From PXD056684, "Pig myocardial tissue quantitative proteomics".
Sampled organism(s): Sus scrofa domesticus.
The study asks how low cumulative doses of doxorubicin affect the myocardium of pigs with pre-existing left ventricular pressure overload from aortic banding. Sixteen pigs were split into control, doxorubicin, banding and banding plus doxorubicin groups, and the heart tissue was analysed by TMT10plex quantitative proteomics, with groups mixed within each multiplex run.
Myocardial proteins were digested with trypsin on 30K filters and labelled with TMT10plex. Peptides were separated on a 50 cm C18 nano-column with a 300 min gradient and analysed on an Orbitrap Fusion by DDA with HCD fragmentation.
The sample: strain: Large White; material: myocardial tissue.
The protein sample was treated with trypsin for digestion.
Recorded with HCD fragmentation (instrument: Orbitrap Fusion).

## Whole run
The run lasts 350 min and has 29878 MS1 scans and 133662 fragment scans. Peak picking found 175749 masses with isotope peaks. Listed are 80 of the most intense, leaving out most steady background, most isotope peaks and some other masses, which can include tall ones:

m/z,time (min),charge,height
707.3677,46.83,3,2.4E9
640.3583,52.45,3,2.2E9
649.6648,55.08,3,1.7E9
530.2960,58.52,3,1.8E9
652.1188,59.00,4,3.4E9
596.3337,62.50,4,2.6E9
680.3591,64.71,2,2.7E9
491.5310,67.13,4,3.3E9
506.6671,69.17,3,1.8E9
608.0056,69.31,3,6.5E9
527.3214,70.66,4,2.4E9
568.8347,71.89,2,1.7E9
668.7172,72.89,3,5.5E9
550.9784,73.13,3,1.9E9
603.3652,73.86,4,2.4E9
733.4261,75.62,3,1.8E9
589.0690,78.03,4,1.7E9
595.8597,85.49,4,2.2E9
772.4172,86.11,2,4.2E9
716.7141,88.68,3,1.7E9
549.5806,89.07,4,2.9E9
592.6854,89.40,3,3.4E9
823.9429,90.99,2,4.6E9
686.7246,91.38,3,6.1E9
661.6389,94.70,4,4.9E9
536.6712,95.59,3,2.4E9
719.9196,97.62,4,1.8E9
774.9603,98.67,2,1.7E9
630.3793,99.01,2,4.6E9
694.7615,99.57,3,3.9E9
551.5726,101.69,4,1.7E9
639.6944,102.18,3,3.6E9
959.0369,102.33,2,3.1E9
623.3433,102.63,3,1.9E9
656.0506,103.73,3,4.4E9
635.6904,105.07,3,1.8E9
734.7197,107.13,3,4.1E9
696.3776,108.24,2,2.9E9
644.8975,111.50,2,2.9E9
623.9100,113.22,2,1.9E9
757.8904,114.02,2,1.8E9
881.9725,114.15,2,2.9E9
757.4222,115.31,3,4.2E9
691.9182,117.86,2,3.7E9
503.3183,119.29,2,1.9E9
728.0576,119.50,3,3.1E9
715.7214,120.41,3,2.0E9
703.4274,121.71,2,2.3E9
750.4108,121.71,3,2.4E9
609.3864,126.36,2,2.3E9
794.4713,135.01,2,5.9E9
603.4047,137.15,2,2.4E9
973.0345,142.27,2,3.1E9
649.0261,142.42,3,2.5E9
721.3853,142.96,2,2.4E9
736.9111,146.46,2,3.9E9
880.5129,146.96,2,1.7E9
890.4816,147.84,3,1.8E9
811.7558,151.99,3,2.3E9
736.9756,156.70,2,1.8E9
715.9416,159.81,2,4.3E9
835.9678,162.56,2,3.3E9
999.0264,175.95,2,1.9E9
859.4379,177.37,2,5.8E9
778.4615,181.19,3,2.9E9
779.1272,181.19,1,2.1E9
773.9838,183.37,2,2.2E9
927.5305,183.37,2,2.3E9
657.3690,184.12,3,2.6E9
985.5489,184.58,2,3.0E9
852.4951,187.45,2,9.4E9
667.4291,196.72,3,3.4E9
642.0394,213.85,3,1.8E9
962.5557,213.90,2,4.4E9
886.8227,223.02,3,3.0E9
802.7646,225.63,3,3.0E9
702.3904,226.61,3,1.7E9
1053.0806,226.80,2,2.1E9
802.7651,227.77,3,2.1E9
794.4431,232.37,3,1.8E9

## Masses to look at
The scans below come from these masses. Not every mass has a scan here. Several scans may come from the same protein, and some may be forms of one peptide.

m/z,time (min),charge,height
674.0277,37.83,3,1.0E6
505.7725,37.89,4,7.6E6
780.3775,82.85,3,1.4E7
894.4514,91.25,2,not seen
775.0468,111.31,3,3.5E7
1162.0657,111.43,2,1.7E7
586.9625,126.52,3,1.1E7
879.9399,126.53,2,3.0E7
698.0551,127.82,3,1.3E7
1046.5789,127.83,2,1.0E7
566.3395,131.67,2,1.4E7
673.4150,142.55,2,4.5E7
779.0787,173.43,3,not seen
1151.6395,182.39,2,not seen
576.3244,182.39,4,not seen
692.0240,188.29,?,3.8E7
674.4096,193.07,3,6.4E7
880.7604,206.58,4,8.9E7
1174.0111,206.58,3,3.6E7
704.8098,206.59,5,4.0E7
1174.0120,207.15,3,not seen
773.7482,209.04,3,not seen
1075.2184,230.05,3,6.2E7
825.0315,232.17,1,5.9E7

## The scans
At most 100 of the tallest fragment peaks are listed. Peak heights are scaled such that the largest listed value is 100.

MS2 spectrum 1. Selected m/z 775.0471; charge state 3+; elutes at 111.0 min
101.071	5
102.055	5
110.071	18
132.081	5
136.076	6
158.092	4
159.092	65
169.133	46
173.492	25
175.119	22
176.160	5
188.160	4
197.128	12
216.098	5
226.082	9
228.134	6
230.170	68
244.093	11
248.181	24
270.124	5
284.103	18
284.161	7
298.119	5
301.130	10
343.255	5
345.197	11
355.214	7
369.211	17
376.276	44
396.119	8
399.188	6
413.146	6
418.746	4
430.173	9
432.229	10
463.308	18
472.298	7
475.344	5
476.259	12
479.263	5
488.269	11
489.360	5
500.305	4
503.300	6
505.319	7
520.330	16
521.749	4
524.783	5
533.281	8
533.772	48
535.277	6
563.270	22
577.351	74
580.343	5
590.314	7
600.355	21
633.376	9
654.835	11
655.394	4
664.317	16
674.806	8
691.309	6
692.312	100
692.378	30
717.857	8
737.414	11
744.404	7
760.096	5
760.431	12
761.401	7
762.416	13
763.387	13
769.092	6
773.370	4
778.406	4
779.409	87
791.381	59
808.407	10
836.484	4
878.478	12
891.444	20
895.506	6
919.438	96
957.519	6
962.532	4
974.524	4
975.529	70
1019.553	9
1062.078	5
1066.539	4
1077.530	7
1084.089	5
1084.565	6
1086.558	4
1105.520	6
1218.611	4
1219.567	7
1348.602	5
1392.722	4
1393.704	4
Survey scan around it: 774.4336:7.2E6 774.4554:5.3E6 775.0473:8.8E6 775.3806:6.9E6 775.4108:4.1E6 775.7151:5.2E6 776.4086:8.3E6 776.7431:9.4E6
Hits: {"[+229.1629]-DSMEVQWNEPVSDGGSK[+229.1629]": 0.99}
Fragment matches: 101.071 -> immonium Q, 102.055 -> immonium E, 159.092 -> immonium W, 169.133 -> int. PV-CO, 197.128 -> int. PV, 216.098 -> int. NE-CO, 226.082 -> int. NE-H2O, 228.134 -> int. VQ, 230.170 -> tag ion, 244.093 -> int. NE, 284.161 -> int. PVS, 301.130 -> int. WN, 345.197 -> b1+, 376.276 -> y1+, 399.188 -> int. PVSD, 430.173 -> int. WNE, 432.229 -> b2+, 463.308 -> y2+, 479.263 -> y8-H2O++, 488.269 -> y8++, 503.300 -> y3-NH3+, 520.330 -> y3+, 535.277 -> a3+, 563.270 -> b3+, 577.351 -> y4+, 664.317 -> a4+, 692.312 -> b4+, 692.378 -> y5+, 761.401 -> y6-H2O+, 763.387 -> a5+, 773.370 -> b5-H2O+, 779.409 -> y6+, 791.381 -> b5+, 878.478 -> y7+, 891.444 -> a6+, 919.438 -> b6+, 957.519 -> y8-H2O+, 975.529 -> y8+, 1077.530 -> a7+, 1086.558 -> y9-H2O+, 1105.520 -> b7+, 1218.611 -> y10+, 1219.567 -> b8+, 1348.602 -> b9+

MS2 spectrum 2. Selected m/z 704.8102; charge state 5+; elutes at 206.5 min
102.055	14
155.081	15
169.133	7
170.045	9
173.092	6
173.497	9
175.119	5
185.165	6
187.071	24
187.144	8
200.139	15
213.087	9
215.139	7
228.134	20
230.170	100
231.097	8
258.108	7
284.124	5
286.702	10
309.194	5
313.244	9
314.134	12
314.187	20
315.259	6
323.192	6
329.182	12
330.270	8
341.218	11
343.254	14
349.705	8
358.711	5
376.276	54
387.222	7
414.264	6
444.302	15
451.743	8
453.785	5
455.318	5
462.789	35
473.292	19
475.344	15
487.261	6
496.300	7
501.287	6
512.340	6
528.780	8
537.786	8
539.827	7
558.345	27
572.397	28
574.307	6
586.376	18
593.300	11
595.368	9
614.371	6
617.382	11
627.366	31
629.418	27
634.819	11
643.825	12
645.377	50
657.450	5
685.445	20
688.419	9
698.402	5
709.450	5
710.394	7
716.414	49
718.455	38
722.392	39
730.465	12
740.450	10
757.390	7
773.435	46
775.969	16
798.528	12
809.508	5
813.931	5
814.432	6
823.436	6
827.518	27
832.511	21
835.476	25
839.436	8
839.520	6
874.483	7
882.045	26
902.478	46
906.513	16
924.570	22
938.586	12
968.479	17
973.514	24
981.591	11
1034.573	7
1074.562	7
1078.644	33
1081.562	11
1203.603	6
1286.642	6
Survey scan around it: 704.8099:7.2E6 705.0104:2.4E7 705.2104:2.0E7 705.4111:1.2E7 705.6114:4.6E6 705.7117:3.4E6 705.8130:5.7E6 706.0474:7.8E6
Hits: {"[+229.1629]-LTNSAGEATETLNIIVLDK[+229.1629]PGPPTGPVK[+229.1629]": 0.99}
Fragment matches: 102.055 -> immonium E, 155.081 -> int. PG, 173.092 -> int. AT, 187.071 -> int. GE, 187.144 -> int. TL-CO, 200.139 -> int. LN-CO, 213.087 -> int. TE-H2O, 215.139 -> int. TL, 228.134 -> int. LN, 230.170 -> tag ion, 231.097 -> int. TE, 258.108 -> int. AGE, 286.702 -> y3++, 315.259 -> a1+, 329.182 -> int. TLN, 341.218 -> int. LNI, 343.254 -> b1+, 376.276 -> y1+, 414.264 -> y6++, 444.302 -> b2+, 453.785 -> y7-H2O++, 455.318 -> int. K[+229.1629]P, 462.789 -> y7++, 473.292 -> int. DK[+229.1629], 475.344 -> y2+, 512.340 -> int. K[+229.1629]PG, 539.827 -> y9++, 558.345 -> b3+, 572.397 -> y3+, 586.376 -> int. LDK[+229.1629], 617.382 -> a4+, 627.366 -> b4-H2O+, 629.418 -> y4+, 645.377 -> b4+, 685.445 -> int. VLDK[+229.1629], 688.419 -> a5+, 698.402 -> b5-H2O+, 709.450 -> y10-H2O++, 716.414 -> b5+, 718.455 -> y10++, 730.465 -> y5+, 773.435 -> b6+, 775.969 -> y11++, 809.508 -> y6-H2O+, 827.518 -> y6+, 832.511 -> y12++, 874.483 -> a7+, 882.045 -> y13++, 902.478 -> b7+, 924.570 -> y7+, 938.586 -> y14++, 973.514 -> b8+, 981.591 -> y8+, 1074.562 -> b9+, 1078.644 -> y9+, 1203.603 -> b10+, 1286.642 -> b11-H2O+
Another precursor seems to contribute: [+229.1629]-YLSELAQLEEDVHLAR, charge 3, m/z 705.71; its peaks: 175.119 -> y1+, 496.300 -> y4+, 595.368 -> y5+, 710.394 -> y6+, 722.392 -> b4+, 835.476 -> b5+, 839.436 -> y7+, 906.513 -> b6+, 968.479 -> y8+, 1034.573 -> b7+, 1081.562 -> y9+

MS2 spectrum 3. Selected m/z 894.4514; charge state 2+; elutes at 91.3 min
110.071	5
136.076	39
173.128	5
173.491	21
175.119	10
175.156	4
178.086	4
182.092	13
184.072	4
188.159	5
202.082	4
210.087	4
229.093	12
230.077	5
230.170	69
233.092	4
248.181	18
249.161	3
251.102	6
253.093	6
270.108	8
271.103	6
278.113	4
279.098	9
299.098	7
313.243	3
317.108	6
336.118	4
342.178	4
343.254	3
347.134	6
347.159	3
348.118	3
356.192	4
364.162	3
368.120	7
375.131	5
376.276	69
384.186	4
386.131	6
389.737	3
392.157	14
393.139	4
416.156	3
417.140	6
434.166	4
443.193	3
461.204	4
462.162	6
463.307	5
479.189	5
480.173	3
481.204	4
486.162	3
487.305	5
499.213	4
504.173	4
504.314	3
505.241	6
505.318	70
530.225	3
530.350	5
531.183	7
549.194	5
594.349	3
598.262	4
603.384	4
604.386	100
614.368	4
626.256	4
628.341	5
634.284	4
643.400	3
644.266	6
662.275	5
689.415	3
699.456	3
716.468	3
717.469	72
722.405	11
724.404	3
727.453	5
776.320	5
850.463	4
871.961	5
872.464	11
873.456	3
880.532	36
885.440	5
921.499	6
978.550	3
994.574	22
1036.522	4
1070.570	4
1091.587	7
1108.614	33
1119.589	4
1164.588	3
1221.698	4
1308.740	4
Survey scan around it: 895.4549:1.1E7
Hits: {"YDGGSSINNYIVEK[+229.1629]": 0.99}
Fragment matches: 136.076 -> immonium Y, 184.072 -> int. GGS-H2O, 202.082 -> int. GGS, 229.093 -> int. NN, 230.077 -> int. DGG, 230.170 -> tag ion, 251.102 -> a2+, 278.113 -> int. NY, 279.098 -> b2+, 317.108 -> int. DGGS, 336.118 -> b3+, 342.178 -> int. INN, 375.131 -> b4-H2O+, 376.276 -> y1+, 392.157 -> int. NNY, 393.139 -> b4+, 462.162 -> b5-H2O+, 480.173 -> b5+, 487.305 -> y2-H2O+, 505.241 -> int. INNY, 505.318 -> y2+, 549.194 -> b6-H2O+, 604.386 -> y3+, 662.275 -> b7-H2O+, 699.456 -> y4-H2O+, 717.469 -> y4+, 776.320 -> b8-H2O+, 880.532 -> y5+, 885.440 -> precursor-H2O++, 994.574 -> y6+, 1091.587 -> y7-NH3+, 1108.614 -> y7+, 1221.698 -> y8+, 1308.740 -> y9+

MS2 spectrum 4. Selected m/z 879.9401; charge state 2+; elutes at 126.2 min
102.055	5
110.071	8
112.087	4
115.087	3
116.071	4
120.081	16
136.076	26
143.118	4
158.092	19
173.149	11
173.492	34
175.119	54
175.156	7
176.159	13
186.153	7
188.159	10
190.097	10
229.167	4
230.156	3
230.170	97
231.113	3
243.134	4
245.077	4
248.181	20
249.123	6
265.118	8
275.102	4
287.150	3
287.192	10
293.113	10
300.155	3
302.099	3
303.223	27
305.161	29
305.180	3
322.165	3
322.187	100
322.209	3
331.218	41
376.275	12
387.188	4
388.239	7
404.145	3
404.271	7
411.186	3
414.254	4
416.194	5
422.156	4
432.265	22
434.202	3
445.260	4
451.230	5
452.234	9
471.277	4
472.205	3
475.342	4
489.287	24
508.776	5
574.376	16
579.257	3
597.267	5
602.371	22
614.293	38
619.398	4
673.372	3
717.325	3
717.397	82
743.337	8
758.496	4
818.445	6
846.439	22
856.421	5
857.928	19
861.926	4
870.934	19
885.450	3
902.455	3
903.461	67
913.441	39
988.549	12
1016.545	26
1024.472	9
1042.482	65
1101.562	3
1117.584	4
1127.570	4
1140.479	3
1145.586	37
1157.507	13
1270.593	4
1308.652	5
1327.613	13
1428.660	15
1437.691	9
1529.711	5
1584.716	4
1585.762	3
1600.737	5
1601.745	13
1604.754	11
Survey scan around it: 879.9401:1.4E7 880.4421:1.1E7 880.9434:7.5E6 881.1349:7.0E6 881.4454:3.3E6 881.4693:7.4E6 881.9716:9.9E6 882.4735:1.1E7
Hits: {"[+229.1629]-TTGLDEGIEYEFR": 0.99}
Fragment matches: 102.055 -> immonium E, 112.087 -> immonium R-NH3, 120.081 -> immonium F, 136.076 -> immonium Y, 158.092 -> y1-NH3+, 175.119 -> y1+, 230.170 -> tag ion, 243.134 -> int. IE, 245.077 -> int. DE, 265.118 -> int. EY-CO, 275.102 -> int. EY-H2O, 293.113 -> int. EY, 300.155 -> int. EGI, 302.099 -> int. DEG, 303.223 -> a1+, 305.161 -> y2-NH3+, 322.187 -> y2+, 331.218 -> b1+, 387.188 -> int. TGLD, 404.145 -> int. EYE-H2O, 404.271 -> a2+, 414.254 -> b2-H2O+, 422.156 -> int. EYE, 432.265 -> b2+, 434.202 -> y3-NH3+, 451.230 -> y3+, 471.277 -> b3-H2O+, 489.287 -> b3+, 574.376 -> a4+, 579.257 -> y9++, 597.267 -> y4-NH3+, 602.371 -> b4+, 614.293 -> y4+, 717.397 -> b5+, 743.337 -> y5+, 818.445 -> a6+, 846.439 -> b6+, 856.421 -> y6+, 870.934 -> precursor-H2O++, 885.450 -> b7-H2O+, 903.461 -> b7+, 913.441 -> y7+, 988.549 -> a8+, 1016.545 -> b8+, 1024.472 -> y8-H2O+, 1042.482 -> y8+, 1127.570 -> b9-H2O+, 1140.479 -> y9-NH3+, 1145.586 -> b9+, 1157.507 -> y9+, 1270.593 -> y10+, 1308.652 -> b10+, 1327.613 -> y11+, 1428.660 -> y12+, 1437.691 -> b11+

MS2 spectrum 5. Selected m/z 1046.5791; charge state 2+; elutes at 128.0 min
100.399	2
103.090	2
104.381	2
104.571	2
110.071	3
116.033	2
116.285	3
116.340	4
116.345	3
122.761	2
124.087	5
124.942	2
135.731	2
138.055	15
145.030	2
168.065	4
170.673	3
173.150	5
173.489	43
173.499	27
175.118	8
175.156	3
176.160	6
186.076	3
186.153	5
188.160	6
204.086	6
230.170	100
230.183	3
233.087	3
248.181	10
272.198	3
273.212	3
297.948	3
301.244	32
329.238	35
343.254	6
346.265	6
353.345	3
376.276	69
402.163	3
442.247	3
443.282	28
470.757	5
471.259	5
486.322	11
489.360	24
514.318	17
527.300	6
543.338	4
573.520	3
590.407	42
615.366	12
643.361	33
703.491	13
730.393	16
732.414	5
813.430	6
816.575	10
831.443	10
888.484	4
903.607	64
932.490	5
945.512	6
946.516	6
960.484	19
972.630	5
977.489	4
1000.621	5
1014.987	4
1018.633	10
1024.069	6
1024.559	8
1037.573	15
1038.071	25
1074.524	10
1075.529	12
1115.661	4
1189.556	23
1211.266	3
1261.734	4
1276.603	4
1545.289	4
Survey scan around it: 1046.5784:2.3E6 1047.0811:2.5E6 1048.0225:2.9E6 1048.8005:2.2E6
Hits: {"[+229.1629]-VNAESTENN[+0.9840]SLLTIK[+229.1629]": 0.99}
Fragment matches: 230.170 -> tag ion, 301.244 -> a1+, 329.238 -> b1+, 376.276 -> y1+, 402.163 -> int. NAES, 443.282 -> b2+, 486.322 -> a3+, 489.360 -> y2+, 514.318 -> b3+, 590.407 -> y3+, 615.366 -> a4+, 643.361 -> b4+, 703.491 -> y4+, 730.393 -> b5+, 813.430 -> b6-H2O+, 816.575 -> y5+, 831.443 -> b6+, 903.607 -> y6+, 932.490 -> a7+, 960.484 -> b7+, 1000.621 -> y7-H2O+, 1018.633 -> y7+, 1037.573 -> precursor-H2O++, 1038.071 -> precursor-NH3++, 1074.524 -> b8+, 1075.529 -> b8+ isotope, 1189.556 -> b9+

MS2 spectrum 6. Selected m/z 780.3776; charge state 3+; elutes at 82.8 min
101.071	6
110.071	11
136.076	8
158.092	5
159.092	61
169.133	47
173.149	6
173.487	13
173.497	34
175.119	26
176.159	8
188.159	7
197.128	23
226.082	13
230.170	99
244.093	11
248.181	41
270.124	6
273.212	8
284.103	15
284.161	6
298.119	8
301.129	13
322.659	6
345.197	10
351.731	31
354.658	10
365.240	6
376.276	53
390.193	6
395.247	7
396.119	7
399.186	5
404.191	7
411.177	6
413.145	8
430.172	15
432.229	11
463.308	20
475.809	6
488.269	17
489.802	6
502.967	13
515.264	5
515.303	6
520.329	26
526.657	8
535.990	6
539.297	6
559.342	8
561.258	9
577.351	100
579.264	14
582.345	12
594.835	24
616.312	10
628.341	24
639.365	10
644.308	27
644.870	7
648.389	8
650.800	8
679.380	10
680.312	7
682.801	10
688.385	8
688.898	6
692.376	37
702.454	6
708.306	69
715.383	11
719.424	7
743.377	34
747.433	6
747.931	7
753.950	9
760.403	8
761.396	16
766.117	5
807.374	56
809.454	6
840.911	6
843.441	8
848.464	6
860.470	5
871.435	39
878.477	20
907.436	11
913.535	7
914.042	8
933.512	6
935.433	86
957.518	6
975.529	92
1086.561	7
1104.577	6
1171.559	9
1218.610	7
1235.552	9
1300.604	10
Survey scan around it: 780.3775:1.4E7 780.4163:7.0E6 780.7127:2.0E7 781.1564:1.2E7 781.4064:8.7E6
Against scan 1, this peptide measures about 15.99 Da heavier. The peaks in common include that scan's y2+, y3+, y4+, y5+, y7+, y8+, y8++ and y10+. Moved by the same mass: that scan's b3+ to 579.264, b4+ to 708.306, b5+ to 807.374, b6+ to 935.433, b8+ to 1235.552.
Hits: {"[+229.1629]-DSM[+15.9949]EVQWNEPVSDGGSK[+229.1629]": 0.99}
Fragment matches: 101.071 -> immonium Q, 159.092 -> immonium W, 169.133 -> int. PV-CO, 197.128 -> int. PV, 226.082 -> int. NE-H2O, 230.170 -> tag ion, 244.093 -> int. NE, 284.161 -> int. PVS, 301.129 -> int. WN, 345.197 -> b1+, 376.276 -> y1+, 399.186 -> int. PVSD, 430.172 -> int. WNE, 432.229 -> b2+, 463.308 -> y2+, 488.269 -> y8++, 515.264 -> b3-CH4SO+, 520.329 -> y3+, 559.342 -> y4-H2O+, 561.258 -> b3-H2O+, 577.351 -> y4+, 579.264 -> b3+, 644.308 -> b4-CH4SO+, 680.312 -> a4+, 692.376 -> y5+, 708.306 -> b4+, 743.377 -> b5-CH4SO+, 761.396 -> y6-H2O+, 807.374 -> b5+, 860.470 -> y7-H2O+, 871.435 -> b6-CH4SO+, 878.477 -> y7+, 907.436 -> a6+, 935.433 -> b6+, 957.518 -> y8-H2O+, 975.529 -> y8+, 1086.561 -> y9-H2O+, 1104.577 -> y9+, 1171.559 -> b8-CH4SO+, 1218.610 -> y10+, 1235.552 -> b8+, 1300.604 -> b9-CH4SO+

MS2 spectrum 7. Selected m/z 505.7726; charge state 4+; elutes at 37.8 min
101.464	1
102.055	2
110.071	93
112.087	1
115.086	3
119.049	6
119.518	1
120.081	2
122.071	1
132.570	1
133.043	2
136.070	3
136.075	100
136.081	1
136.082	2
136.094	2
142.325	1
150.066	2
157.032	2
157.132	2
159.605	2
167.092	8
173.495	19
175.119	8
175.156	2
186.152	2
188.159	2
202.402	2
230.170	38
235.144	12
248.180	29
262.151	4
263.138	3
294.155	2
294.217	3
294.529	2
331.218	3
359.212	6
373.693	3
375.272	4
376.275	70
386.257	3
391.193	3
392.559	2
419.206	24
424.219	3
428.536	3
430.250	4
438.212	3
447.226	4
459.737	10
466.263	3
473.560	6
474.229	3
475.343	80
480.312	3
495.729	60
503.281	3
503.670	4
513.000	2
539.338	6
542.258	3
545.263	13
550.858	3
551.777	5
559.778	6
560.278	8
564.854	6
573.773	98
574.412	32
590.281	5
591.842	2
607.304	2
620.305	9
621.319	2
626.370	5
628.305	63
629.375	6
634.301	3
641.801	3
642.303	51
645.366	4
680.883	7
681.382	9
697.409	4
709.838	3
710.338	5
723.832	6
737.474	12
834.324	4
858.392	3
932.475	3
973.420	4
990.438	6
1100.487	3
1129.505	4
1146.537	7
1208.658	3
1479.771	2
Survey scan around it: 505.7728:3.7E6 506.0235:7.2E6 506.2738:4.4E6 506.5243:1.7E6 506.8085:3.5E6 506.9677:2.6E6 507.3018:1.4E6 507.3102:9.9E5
Hits: {"[+229.1629]-EAC[+57.0215]REDVGHYVVK[+229.1629]": 0.99}
Fragment matches: 102.055 -> immonium E, 110.071 -> immonium H, 112.087 -> immonium R-NH3, 133.043 -> immonium C(cam), 136.075 -> immonium Y, 230.170 -> tag ion, 235.144 -> int. YV-CO, 263.138 -> int. YV, 294.155 -> int. VGH, 331.218 -> a1+, 359.212 -> b1+, 373.693 -> b4++, 376.275 -> y1+, 428.536 -> b9+++, 430.250 -> b2+, 438.212 -> b5++, 475.343 -> y2+, 495.729 -> b6++, 545.263 -> b7++, 573.773 -> b8++, 574.412 -> y3+, 590.281 -> b3+, 642.303 -> b9++, 723.832 -> b10++, 737.474 -> y4+, 858.392 -> b5-NH3+, 973.420 -> b6-NH3+, 1129.505 -> b8-NH3+, 1146.537 -> b8+

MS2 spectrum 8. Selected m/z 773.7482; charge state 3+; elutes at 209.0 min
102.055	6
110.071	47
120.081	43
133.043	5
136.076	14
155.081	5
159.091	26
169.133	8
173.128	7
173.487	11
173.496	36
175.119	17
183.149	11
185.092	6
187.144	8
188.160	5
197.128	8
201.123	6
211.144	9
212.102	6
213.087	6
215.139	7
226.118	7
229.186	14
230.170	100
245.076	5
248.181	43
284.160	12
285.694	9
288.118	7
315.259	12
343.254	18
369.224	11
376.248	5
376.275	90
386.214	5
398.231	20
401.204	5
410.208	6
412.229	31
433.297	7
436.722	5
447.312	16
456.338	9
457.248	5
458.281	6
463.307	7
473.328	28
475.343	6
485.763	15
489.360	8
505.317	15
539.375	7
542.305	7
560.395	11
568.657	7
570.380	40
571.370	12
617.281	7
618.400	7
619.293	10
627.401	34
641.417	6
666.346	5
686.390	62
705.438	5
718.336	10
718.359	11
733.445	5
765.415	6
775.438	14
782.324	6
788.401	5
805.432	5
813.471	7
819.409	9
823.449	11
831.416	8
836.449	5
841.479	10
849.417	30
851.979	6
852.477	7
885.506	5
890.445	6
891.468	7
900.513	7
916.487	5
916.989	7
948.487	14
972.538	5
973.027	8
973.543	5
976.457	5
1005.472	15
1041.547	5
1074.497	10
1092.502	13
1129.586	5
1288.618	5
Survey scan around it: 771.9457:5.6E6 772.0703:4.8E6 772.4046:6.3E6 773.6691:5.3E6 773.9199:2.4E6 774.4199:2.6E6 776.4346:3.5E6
Hits: {"[+229.1629]-MEEVTADSITLSWGPPK[+229.1629]": 0.99}
Fragment matches: 102.055 -> immonium E, 159.091 -> immonium W, 230.170 -> tag ion, 285.694 -> y3++, 288.118 -> int. TAD, 376.275 -> y1+, 401.204 -> int. EVTA, 473.328 -> y2+, 570.380 -> y3+, 619.293 -> b3+, 627.401 -> y4+, 718.359 -> b4+, 813.471 -> y5+, 819.409 -> b5+, 890.445 -> b6+, 900.513 -> y6+, 1005.472 -> b7+, 1074.497 -> b8-H2O+, 1092.502 -> b8+, 1288.618 -> b10-H2O+

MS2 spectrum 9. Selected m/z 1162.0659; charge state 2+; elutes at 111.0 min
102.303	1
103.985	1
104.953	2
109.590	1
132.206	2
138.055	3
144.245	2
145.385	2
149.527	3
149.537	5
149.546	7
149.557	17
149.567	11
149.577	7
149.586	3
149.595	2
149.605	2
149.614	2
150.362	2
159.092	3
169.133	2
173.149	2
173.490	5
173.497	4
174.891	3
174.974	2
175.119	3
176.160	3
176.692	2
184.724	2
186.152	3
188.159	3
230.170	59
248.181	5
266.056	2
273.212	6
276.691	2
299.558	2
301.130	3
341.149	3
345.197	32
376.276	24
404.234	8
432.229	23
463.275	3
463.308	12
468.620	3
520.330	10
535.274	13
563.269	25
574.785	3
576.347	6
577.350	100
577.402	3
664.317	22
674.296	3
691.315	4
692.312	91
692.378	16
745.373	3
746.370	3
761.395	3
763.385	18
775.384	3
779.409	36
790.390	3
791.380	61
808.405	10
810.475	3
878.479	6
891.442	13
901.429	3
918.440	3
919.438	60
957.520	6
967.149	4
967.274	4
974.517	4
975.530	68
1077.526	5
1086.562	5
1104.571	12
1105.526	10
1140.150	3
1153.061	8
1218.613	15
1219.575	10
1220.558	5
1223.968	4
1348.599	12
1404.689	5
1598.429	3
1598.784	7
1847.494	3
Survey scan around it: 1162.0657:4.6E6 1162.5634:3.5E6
The same neutral mass as scan 1, in a different charge state and at about the same time. Shared peaks include that scan's y2+, y3+, y4+, y5+, y6+, y7+, y8+ and y10+.
Hits: {"[+229.1629]-DSMEVQWNEPVSDGGSK[+229.1629]": 0.99}
Fragment matches: 159.092 -> immonium W, 230.170 -> tag ion, 301.130 -> int. WN, 345.197 -> b1+, 376.276 -> y1+, 404.234 -> a2+, 432.229 -> b2+, 463.308 -> y2+, 520.330 -> y3+, 535.274 -> a3+, 563.269 -> b3+, 577.350 -> y4+, 664.317 -> a4+, 674.296 -> b4-H2O+, 692.312 -> b4+, 692.378 -> y5+, 761.395 -> y6-H2O+, 763.385 -> a5+, 779.409 -> y6+, 791.380 -> b5+, 878.479 -> y7+, 891.442 -> a6+, 901.429 -> b6-H2O+, 919.438 -> b6+, 957.520 -> y8-H2O+, 975.530 -> y8+, 1077.526 -> a7+, 1086.562 -> y9-H2O+, 1104.571 -> y9+, 1105.526 -> b7+, 1153.061 -> precursor-H2O++, 1218.613 -> y10+, 1348.599 -> b9+, 1404.689 -> y11+

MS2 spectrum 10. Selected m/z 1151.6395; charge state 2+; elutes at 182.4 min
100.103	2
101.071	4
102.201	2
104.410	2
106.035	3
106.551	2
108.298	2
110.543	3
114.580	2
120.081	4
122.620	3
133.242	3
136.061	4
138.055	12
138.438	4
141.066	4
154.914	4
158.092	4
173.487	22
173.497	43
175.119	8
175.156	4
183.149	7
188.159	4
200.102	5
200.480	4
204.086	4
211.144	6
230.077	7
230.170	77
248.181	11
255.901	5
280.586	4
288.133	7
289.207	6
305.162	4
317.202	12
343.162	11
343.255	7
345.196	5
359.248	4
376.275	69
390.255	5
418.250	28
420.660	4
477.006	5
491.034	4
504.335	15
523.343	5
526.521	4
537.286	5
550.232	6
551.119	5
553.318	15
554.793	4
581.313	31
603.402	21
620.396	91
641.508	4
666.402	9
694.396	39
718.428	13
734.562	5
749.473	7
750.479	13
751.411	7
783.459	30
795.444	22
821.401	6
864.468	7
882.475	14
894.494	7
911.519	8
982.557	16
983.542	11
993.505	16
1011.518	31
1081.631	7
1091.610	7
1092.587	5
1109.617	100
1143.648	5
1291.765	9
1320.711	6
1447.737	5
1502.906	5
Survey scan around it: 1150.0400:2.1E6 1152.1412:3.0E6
Hits: {"[+229.1629]-STYLTSEPIVAQYPFK[+229.1629]": 0.99}
Fragment matches: 101.071 -> immonium Q, 120.081 -> immonium F, 183.149 -> int. PI-CO, 200.102 -> int. AQ, 211.144 -> int. PI, 230.170 -> tag ion, 289.207 -> a1+, 317.202 -> b1+, 359.248 -> y1-NH3+, 376.275 -> y1+, 390.255 -> a2+, 418.250 -> b2+, 523.343 -> y2+, 553.318 -> a3+, 581.313 -> b3+, 620.396 -> y3+, 666.402 -> a4+, 694.396 -> b4+, 783.459 -> y4+, 795.444 -> b5+, 864.468 -> b6-H2O+, 882.475 -> b6+, 894.494 -> y5-NH3+, 911.519 -> y5+, 982.557 -> y6+, 993.505 -> b7-H2O+, 1011.518 -> b7+, 1081.631 -> y7+, 1291.765 -> y9+

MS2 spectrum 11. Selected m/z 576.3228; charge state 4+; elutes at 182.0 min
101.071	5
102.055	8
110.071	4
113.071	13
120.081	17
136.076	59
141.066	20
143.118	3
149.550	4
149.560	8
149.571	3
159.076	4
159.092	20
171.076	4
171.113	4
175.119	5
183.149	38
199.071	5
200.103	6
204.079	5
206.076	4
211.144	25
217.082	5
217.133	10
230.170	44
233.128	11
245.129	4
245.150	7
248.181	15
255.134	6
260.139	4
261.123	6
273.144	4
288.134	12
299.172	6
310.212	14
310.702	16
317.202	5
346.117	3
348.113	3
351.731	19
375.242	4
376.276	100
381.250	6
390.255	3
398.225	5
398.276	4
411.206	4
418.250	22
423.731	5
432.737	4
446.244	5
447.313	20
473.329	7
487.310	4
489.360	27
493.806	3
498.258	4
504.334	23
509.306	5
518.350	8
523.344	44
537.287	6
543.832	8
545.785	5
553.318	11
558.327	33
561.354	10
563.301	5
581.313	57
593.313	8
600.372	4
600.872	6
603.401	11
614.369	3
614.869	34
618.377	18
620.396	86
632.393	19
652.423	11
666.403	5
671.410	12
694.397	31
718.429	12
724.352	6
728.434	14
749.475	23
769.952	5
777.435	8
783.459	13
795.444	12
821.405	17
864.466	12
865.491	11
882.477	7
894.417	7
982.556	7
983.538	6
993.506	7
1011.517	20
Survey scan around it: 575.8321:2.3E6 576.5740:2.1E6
The same neutral mass as scan 10, in a different charge state and at about the same time. The peaks in common include that scan's b5+, b6+, b7+, y1+, y2+, y3+, y4+ and y6+.
Hits: {"[+229.1629]-STYLTSEPIVAQYPFK[+229.1629]": 0.99}
Fragment matches: 101.071 -> immonium Q, 102.055 -> immonium E, 120.081 -> immonium F, 136.076 -> immonium Y, 143.118 -> int. VA-CO, 171.113 -> int. VA, 183.149 -> int. PI-CO, 199.071 -> int. SE-H2O, 200.103 -> int. AQ, 211.144 -> int. PI, 217.082 -> int. SE, 217.133 -> int. PF-CO, 230.170 -> tag ion, 233.128 -> int. YP-CO, 245.129 -> int. PF, 261.123 -> int. YP, 299.172 -> int. VAQ, 310.212 -> int. PIV, 310.702 -> y3++, 317.202 -> b1+, 376.276 -> y1+, 381.250 -> int. PIVA, 390.255 -> a2+, 418.250 -> b2+, 509.306 -> int. PIVAQ, 523.344 -> y2+, 553.318 -> a3+, 563.301 -> b3-H2O+, 581.313 -> b3+, 620.396 -> y3+, 666.403 -> a4+, 694.397 -> b4+, 777.435 -> b5-H2O+, 783.459 -> y4+, 795.444 -> b5+, 864.466 -> b6-H2O+, 882.477 -> b6+, 982.556 -> y6+, 993.506 -> b7-H2O+, 1011.517 -> b7+

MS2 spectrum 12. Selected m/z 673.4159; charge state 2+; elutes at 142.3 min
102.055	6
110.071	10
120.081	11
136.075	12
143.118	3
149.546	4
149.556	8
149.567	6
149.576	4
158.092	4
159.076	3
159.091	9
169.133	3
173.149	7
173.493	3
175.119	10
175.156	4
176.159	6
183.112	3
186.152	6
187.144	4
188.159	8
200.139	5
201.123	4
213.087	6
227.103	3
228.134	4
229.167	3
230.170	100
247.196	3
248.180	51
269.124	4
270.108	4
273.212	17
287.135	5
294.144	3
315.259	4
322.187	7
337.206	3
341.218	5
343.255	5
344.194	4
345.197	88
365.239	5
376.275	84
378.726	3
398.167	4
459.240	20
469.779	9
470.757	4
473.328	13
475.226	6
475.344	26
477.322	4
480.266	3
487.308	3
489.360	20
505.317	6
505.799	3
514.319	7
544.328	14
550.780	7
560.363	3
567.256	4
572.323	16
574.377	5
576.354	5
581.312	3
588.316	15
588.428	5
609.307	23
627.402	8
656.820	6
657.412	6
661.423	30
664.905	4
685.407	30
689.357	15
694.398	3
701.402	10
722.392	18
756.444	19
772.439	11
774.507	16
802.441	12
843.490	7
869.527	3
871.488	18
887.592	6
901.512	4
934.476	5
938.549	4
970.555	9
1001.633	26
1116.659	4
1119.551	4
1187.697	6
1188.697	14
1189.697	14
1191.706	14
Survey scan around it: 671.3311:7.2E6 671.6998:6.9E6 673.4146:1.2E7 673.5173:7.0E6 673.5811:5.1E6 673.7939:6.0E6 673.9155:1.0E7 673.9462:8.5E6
Hits: {"[+229.1629]-N[+0.9840]NILWVK[+229.1629]": 0.99}
Fragment matches: 159.091 -> immonium W, 230.170 -> tag ion, 341.218 -> int. NIL, 345.197 -> b1+, 376.275 -> y1+, 459.240 -> b2+, 475.344 -> y2+, 544.328 -> a3+, 572.323 -> b3+, 657.412 -> a4+, 661.423 -> y3+, 664.905 -> precursor-NH3++, 685.407 -> b4+, 774.507 -> y4+, 843.490 -> a5+, 871.488 -> b5+, 887.592 -> y5+, 970.555 -> b6+, 1001.633 -> y6+

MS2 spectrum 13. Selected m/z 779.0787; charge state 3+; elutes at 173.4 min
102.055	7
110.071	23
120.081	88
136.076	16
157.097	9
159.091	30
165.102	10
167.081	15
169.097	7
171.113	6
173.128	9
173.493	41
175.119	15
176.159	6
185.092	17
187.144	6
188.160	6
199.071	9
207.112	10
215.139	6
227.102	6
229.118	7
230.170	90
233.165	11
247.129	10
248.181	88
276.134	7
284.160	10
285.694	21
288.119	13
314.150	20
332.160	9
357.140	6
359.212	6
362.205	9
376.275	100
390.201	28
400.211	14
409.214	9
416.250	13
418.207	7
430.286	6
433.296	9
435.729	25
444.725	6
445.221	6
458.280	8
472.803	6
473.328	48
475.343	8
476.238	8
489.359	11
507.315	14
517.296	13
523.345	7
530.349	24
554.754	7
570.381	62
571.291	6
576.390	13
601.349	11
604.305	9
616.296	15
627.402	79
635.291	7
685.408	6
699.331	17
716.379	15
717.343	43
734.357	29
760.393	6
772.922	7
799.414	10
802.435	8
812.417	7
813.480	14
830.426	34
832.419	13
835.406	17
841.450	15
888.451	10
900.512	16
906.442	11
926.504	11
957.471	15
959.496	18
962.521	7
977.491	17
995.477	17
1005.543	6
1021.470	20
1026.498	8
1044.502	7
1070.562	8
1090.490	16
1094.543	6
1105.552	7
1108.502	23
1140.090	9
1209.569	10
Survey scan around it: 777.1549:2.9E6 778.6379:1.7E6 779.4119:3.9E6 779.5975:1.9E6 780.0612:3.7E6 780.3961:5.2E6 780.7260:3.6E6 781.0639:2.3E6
Relative to scan 8, the neutral mass is about 15.99 Da heavier. Recurring here: scan 8's y1+, y2+, y3+, y3++, y4+, y5+ and y6+. Shifted by that mass: that scan's b3+ to 635.291, b4+ to 734.357, b5+ to 835.406, b6+ to 906.442, b7+ to 1021.470.
Hits: {"[+229.1629]-M[+15.9949]EEVTADSITLSWGPPK[+229.1629]": 0.99}
Fragment matches: 102.055 -> immonium E, 159.091 -> immonium W, 230.170 -> tag ion, 285.694 -> y3++, 288.119 -> int. TAD, 376.275 -> y1+, 473.328 -> y2+, 570.381 -> y3+, 571.291 -> b3-CH4SO+, 627.402 -> y4+, 635.291 -> b3+, 734.357 -> b4+, 813.480 -> y5+, 835.406 -> b5+, 900.512 -> y6+, 906.442 -> b6+, 957.471 -> b7-CH4SO+, 1021.470 -> b7+, 1044.502 -> b8-CH4SO+, 1090.490 -> b8-H2O+, 1108.502 -> b8+
Another precursor seems to contribute: [+229.1629]-GTGGVDTAAVADVYDISNIDR, charge 3, m/z 780.06; its peaks: 175.119 -> y1+, 601.349 -> b5+, 604.305 -> y5+, 716.379 -> b6+, 832.419 -> y7+, 959.496 -> b9+, 995.477 -> y8+, 1094.543 -> y9+, 1209.569 -> y10+

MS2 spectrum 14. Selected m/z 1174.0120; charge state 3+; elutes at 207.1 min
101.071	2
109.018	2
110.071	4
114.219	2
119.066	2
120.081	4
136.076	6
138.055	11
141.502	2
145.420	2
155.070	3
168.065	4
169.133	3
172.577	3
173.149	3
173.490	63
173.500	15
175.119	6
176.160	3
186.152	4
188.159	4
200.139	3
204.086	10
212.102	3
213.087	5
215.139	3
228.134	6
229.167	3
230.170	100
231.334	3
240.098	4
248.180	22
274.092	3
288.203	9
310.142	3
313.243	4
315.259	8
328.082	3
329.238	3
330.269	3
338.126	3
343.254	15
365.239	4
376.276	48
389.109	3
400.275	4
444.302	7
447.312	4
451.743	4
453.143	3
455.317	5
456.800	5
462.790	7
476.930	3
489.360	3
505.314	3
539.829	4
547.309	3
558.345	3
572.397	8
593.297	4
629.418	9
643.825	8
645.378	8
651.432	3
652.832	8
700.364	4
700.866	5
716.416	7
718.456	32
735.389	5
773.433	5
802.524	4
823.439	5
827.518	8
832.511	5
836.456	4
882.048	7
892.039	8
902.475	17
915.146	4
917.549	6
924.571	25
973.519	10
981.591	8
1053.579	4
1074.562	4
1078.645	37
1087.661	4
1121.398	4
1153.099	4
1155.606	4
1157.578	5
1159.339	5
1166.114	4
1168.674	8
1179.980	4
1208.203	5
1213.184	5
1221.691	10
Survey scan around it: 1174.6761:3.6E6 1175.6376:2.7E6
The same neutral mass as scan 2, at another charge. Shared peaks include scan 2's y7+, y7++, y8+, y9+, y9++, y10++, y12++ and y13++.
Hits: {"[+229.1629]-LTNSAGEATETLNIIVLDK[+229.1629]PGPPTGPVK[+229.1629]": 0.99}
Fragment matches: 230.170 -> tag ion, 315.259 -> a1+, 343.254 -> b1+, 376.276 -> y1+, 444.302 -> b2+, 462.790 -> y7++, 539.829 -> y9++, 558.345 -> b3+, 572.397 -> y3+, 629.418 -> y4+, 645.378 -> b4+, 716.416 -> b5+, 718.456 -> y10++, 773.433 -> b6+, 827.518 -> y6+, 832.511 -> y12++, 882.048 -> y13++, 902.475 -> b7+, 924.571 -> y7+, 973.519 -> b8+, 981.591 -> y8+, 1074.562 -> b9+, 1078.645 -> y9+, 1213.184 -> b19-NH3++, 1221.691 -> b19++

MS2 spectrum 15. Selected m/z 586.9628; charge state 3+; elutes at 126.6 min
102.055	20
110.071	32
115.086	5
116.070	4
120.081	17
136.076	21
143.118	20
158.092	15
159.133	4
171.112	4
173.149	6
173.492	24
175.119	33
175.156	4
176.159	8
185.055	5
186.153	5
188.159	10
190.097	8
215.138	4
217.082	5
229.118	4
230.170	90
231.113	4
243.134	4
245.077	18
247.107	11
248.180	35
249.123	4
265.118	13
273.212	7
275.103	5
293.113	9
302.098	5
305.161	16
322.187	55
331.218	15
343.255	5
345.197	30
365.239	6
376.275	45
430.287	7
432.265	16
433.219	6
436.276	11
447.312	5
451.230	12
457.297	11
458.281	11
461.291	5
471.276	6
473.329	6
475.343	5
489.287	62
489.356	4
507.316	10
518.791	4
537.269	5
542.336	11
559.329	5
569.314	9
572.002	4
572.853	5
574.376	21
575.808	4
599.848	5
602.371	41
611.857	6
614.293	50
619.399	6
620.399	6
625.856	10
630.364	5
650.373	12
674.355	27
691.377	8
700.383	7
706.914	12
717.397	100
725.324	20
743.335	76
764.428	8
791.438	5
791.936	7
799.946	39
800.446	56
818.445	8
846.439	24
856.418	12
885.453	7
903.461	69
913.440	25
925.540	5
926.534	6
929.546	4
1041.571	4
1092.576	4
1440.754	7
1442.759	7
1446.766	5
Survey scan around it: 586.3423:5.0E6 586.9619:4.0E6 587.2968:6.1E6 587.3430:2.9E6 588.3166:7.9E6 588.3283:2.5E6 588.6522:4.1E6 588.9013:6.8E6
Same neutral mass as scan 4, in a different charge state and at about the same time. Recurring here: scan 4's b7+, y1+, y2+, y3+, y4+, y5+, y6+ and y7+.
Hits: {"[+229.1629]-TTGLDEGIEYEFR": 0.99}
Fragment matches: 102.055 -> immonium E, 120.081 -> immonium F, 136.076 -> immonium Y, 143.118 -> int. GL-CO, 158.092 -> y1-NH3+, 171.112 -> int. GL, 175.119 -> y1+, 215.138 -> int. IE-CO, 217.082 -> int. DE-CO, 229.118 -> int. LD, 230.170 -> tag ion, 243.134 -> int. IE, 245.077 -> int. DE, 265.118 -> int. EY-CO, 275.103 -> int. EY-H2O, 293.113 -> int. EY, 302.098 -> int. DEG, 305.161 -> y2-NH3+, 322.187 -> y2+, 331.218 -> b1+, 432.265 -> b2+, 433.219 -> y3-H2O+, 451.230 -> y3+, 461.291 -> a3+, 471.276 -> b3-H2O+, 489.287 -> b3+, 574.376 -> a4+, 602.371 -> b4+, 614.293 -> y4+, 717.397 -> b5+, 725.324 -> y5-H2O+, 743.335 -> y5+, 818.445 -> a6+, 846.439 -> b6+, 856.418 -> y6+, 885.453 -> b7-H2O+, 903.461 -> b7+, 913.440 -> y7+

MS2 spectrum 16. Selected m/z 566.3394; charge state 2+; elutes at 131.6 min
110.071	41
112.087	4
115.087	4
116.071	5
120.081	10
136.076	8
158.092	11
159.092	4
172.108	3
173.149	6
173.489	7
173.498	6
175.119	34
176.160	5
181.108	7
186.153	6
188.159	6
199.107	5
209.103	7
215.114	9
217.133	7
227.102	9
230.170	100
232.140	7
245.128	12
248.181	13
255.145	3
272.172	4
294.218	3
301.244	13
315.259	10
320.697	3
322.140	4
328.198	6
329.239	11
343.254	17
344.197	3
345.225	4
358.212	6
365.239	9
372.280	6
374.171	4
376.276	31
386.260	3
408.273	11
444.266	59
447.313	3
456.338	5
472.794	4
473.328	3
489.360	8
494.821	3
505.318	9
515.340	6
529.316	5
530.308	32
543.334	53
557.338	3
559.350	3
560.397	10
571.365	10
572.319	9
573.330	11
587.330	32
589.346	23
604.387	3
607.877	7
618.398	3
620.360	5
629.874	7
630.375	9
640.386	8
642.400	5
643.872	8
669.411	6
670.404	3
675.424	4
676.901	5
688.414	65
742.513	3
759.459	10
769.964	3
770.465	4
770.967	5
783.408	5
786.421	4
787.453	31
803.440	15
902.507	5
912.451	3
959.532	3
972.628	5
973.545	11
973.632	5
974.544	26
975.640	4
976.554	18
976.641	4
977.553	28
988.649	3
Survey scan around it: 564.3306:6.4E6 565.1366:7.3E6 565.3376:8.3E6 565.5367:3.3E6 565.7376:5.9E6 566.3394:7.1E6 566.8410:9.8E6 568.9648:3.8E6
Hits: {"[+229.1629]-VDVPFIGR": 0.99}
Fragment matches: 112.087 -> immonium R-NH3, 120.081 -> immonium F, 158.092 -> y1-NH3+, 175.119 -> y1+, 215.114 -> y2-NH3+, 230.170 -> tag ion, 232.140 -> y2+, 301.244 -> a1+, 328.198 -> y3-NH3+, 329.239 -> b1+, 344.197 -> int. VPF, 345.225 -> y3+, 358.212 -> int. PFI, 444.266 -> b2+, 515.340 -> a3+, 543.334 -> b3+, 557.338 -> precursor-H2O++, 572.319 -> y5-NH3+, 589.346 -> y5+, 640.386 -> b4+, 688.414 -> y6+, 759.459 -> a5+, 786.421 -> y7-NH3+, 787.453 -> b5+, 803.440 -> y7+

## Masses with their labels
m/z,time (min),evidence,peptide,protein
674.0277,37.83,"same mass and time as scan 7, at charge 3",[+229.1629]-EAC[+57.0215]REDVGHYVVK[+229.1629],Titin (A0A8D1CN76)
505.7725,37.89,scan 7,[+229.1629]-EAC[+57.0215]REDVGHYVVK[+229.1629],Titin (A0A8D1CN76)
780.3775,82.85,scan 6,[+229.1629]-DSM[+15.9949]EVQWNEPVSDGGSK[+229.1629],Titin (A0A8D1CN76)
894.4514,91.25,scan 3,YDGGSSINNYIVEK[+229.1629],Titin (A0A8D1CN76)
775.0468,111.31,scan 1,[+229.1629]-DSMEVQWNEPVSDGGSK[+229.1629],Titin (A0A8D1CN76)
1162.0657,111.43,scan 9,[+229.1629]-DSMEVQWNEPVSDGGSK[+229.1629],Titin (A0A8D1CN76)
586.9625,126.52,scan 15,[+229.1629]-TTGLDEGIEYEFR,Titin (A0A8D1CN76)
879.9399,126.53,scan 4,[+229.1629]-TTGLDEGIEYEFR,Titin (A0A8D1CN76)
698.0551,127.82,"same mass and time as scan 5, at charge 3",[+229.1629]-VNAESTENN[+0.9840]SLLTIK[+229.1629],Titin (A0A8D1CN76)
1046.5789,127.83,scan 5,[+229.1629]-VNAESTENN[+0.9840]SLLTIK[+229.1629],Titin (A0A8D1CN76)
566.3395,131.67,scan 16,[+229.1629]-VDVPFIGR,Titin (A0A8D1CN76)
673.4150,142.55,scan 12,[+229.1629]-N[+0.9840]NILWVK[+229.1629],Titin (A0A8D1CN76)
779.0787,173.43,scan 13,[+229.1629]-M[+15.9949]EEVTADSITLSWGPPK[+229.1629],Titin (A0A8D1CN76)
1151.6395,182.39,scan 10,[+229.1629]-STYLTSEPIVAQYPFK[+229.1629],Titin (A0A8D1CN76)
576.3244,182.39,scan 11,[+229.1629]-STYLTSEPIVAQYPFK[+229.1629],Titin (A0A8D1CN76)
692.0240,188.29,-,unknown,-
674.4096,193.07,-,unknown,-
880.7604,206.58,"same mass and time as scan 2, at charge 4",[+229.1629]-LTNSAGEATETLNIIVLDK[+229.1629]PGPPTGPVK[+229.1629],Titin (A0A8D1CN76)
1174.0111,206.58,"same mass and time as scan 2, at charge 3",[+229.1629]-LTNSAGEATETLNIIVLDK[+229.1629]PGPPTGPVK[+229.1629],Titin (A0A8D1CN76)
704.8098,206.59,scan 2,[+229.1629]-LTNSAGEATETLNIIVLDK[+229.1629]PGPPTGPVK[+229.1629],Titin (A0A8D1CN76)
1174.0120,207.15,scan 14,[+229.1629]-LTNSAGEATETLNIIVLDK[+229.1629]PGPPTGPVK[+229.1629],Titin (A0A8D1CN76)
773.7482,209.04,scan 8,[+229.1629]-MEEVTADSITLSWGPPK[+229.1629],Titin (A0A8D1CN76)
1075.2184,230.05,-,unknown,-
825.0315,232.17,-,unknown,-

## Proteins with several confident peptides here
- Scans 1, 2, 3, 4, 5, 6, 7, 8, 9, 10, 11, 12, 13, 14, 15 and 16: 10 peptides of Titin (A0A8D1CN76). These scans cover residues 15764-15771, 15791-15877, 15921-15936, 15952-15968, 15980-15986 and 15999-16011 of its 27023 residues.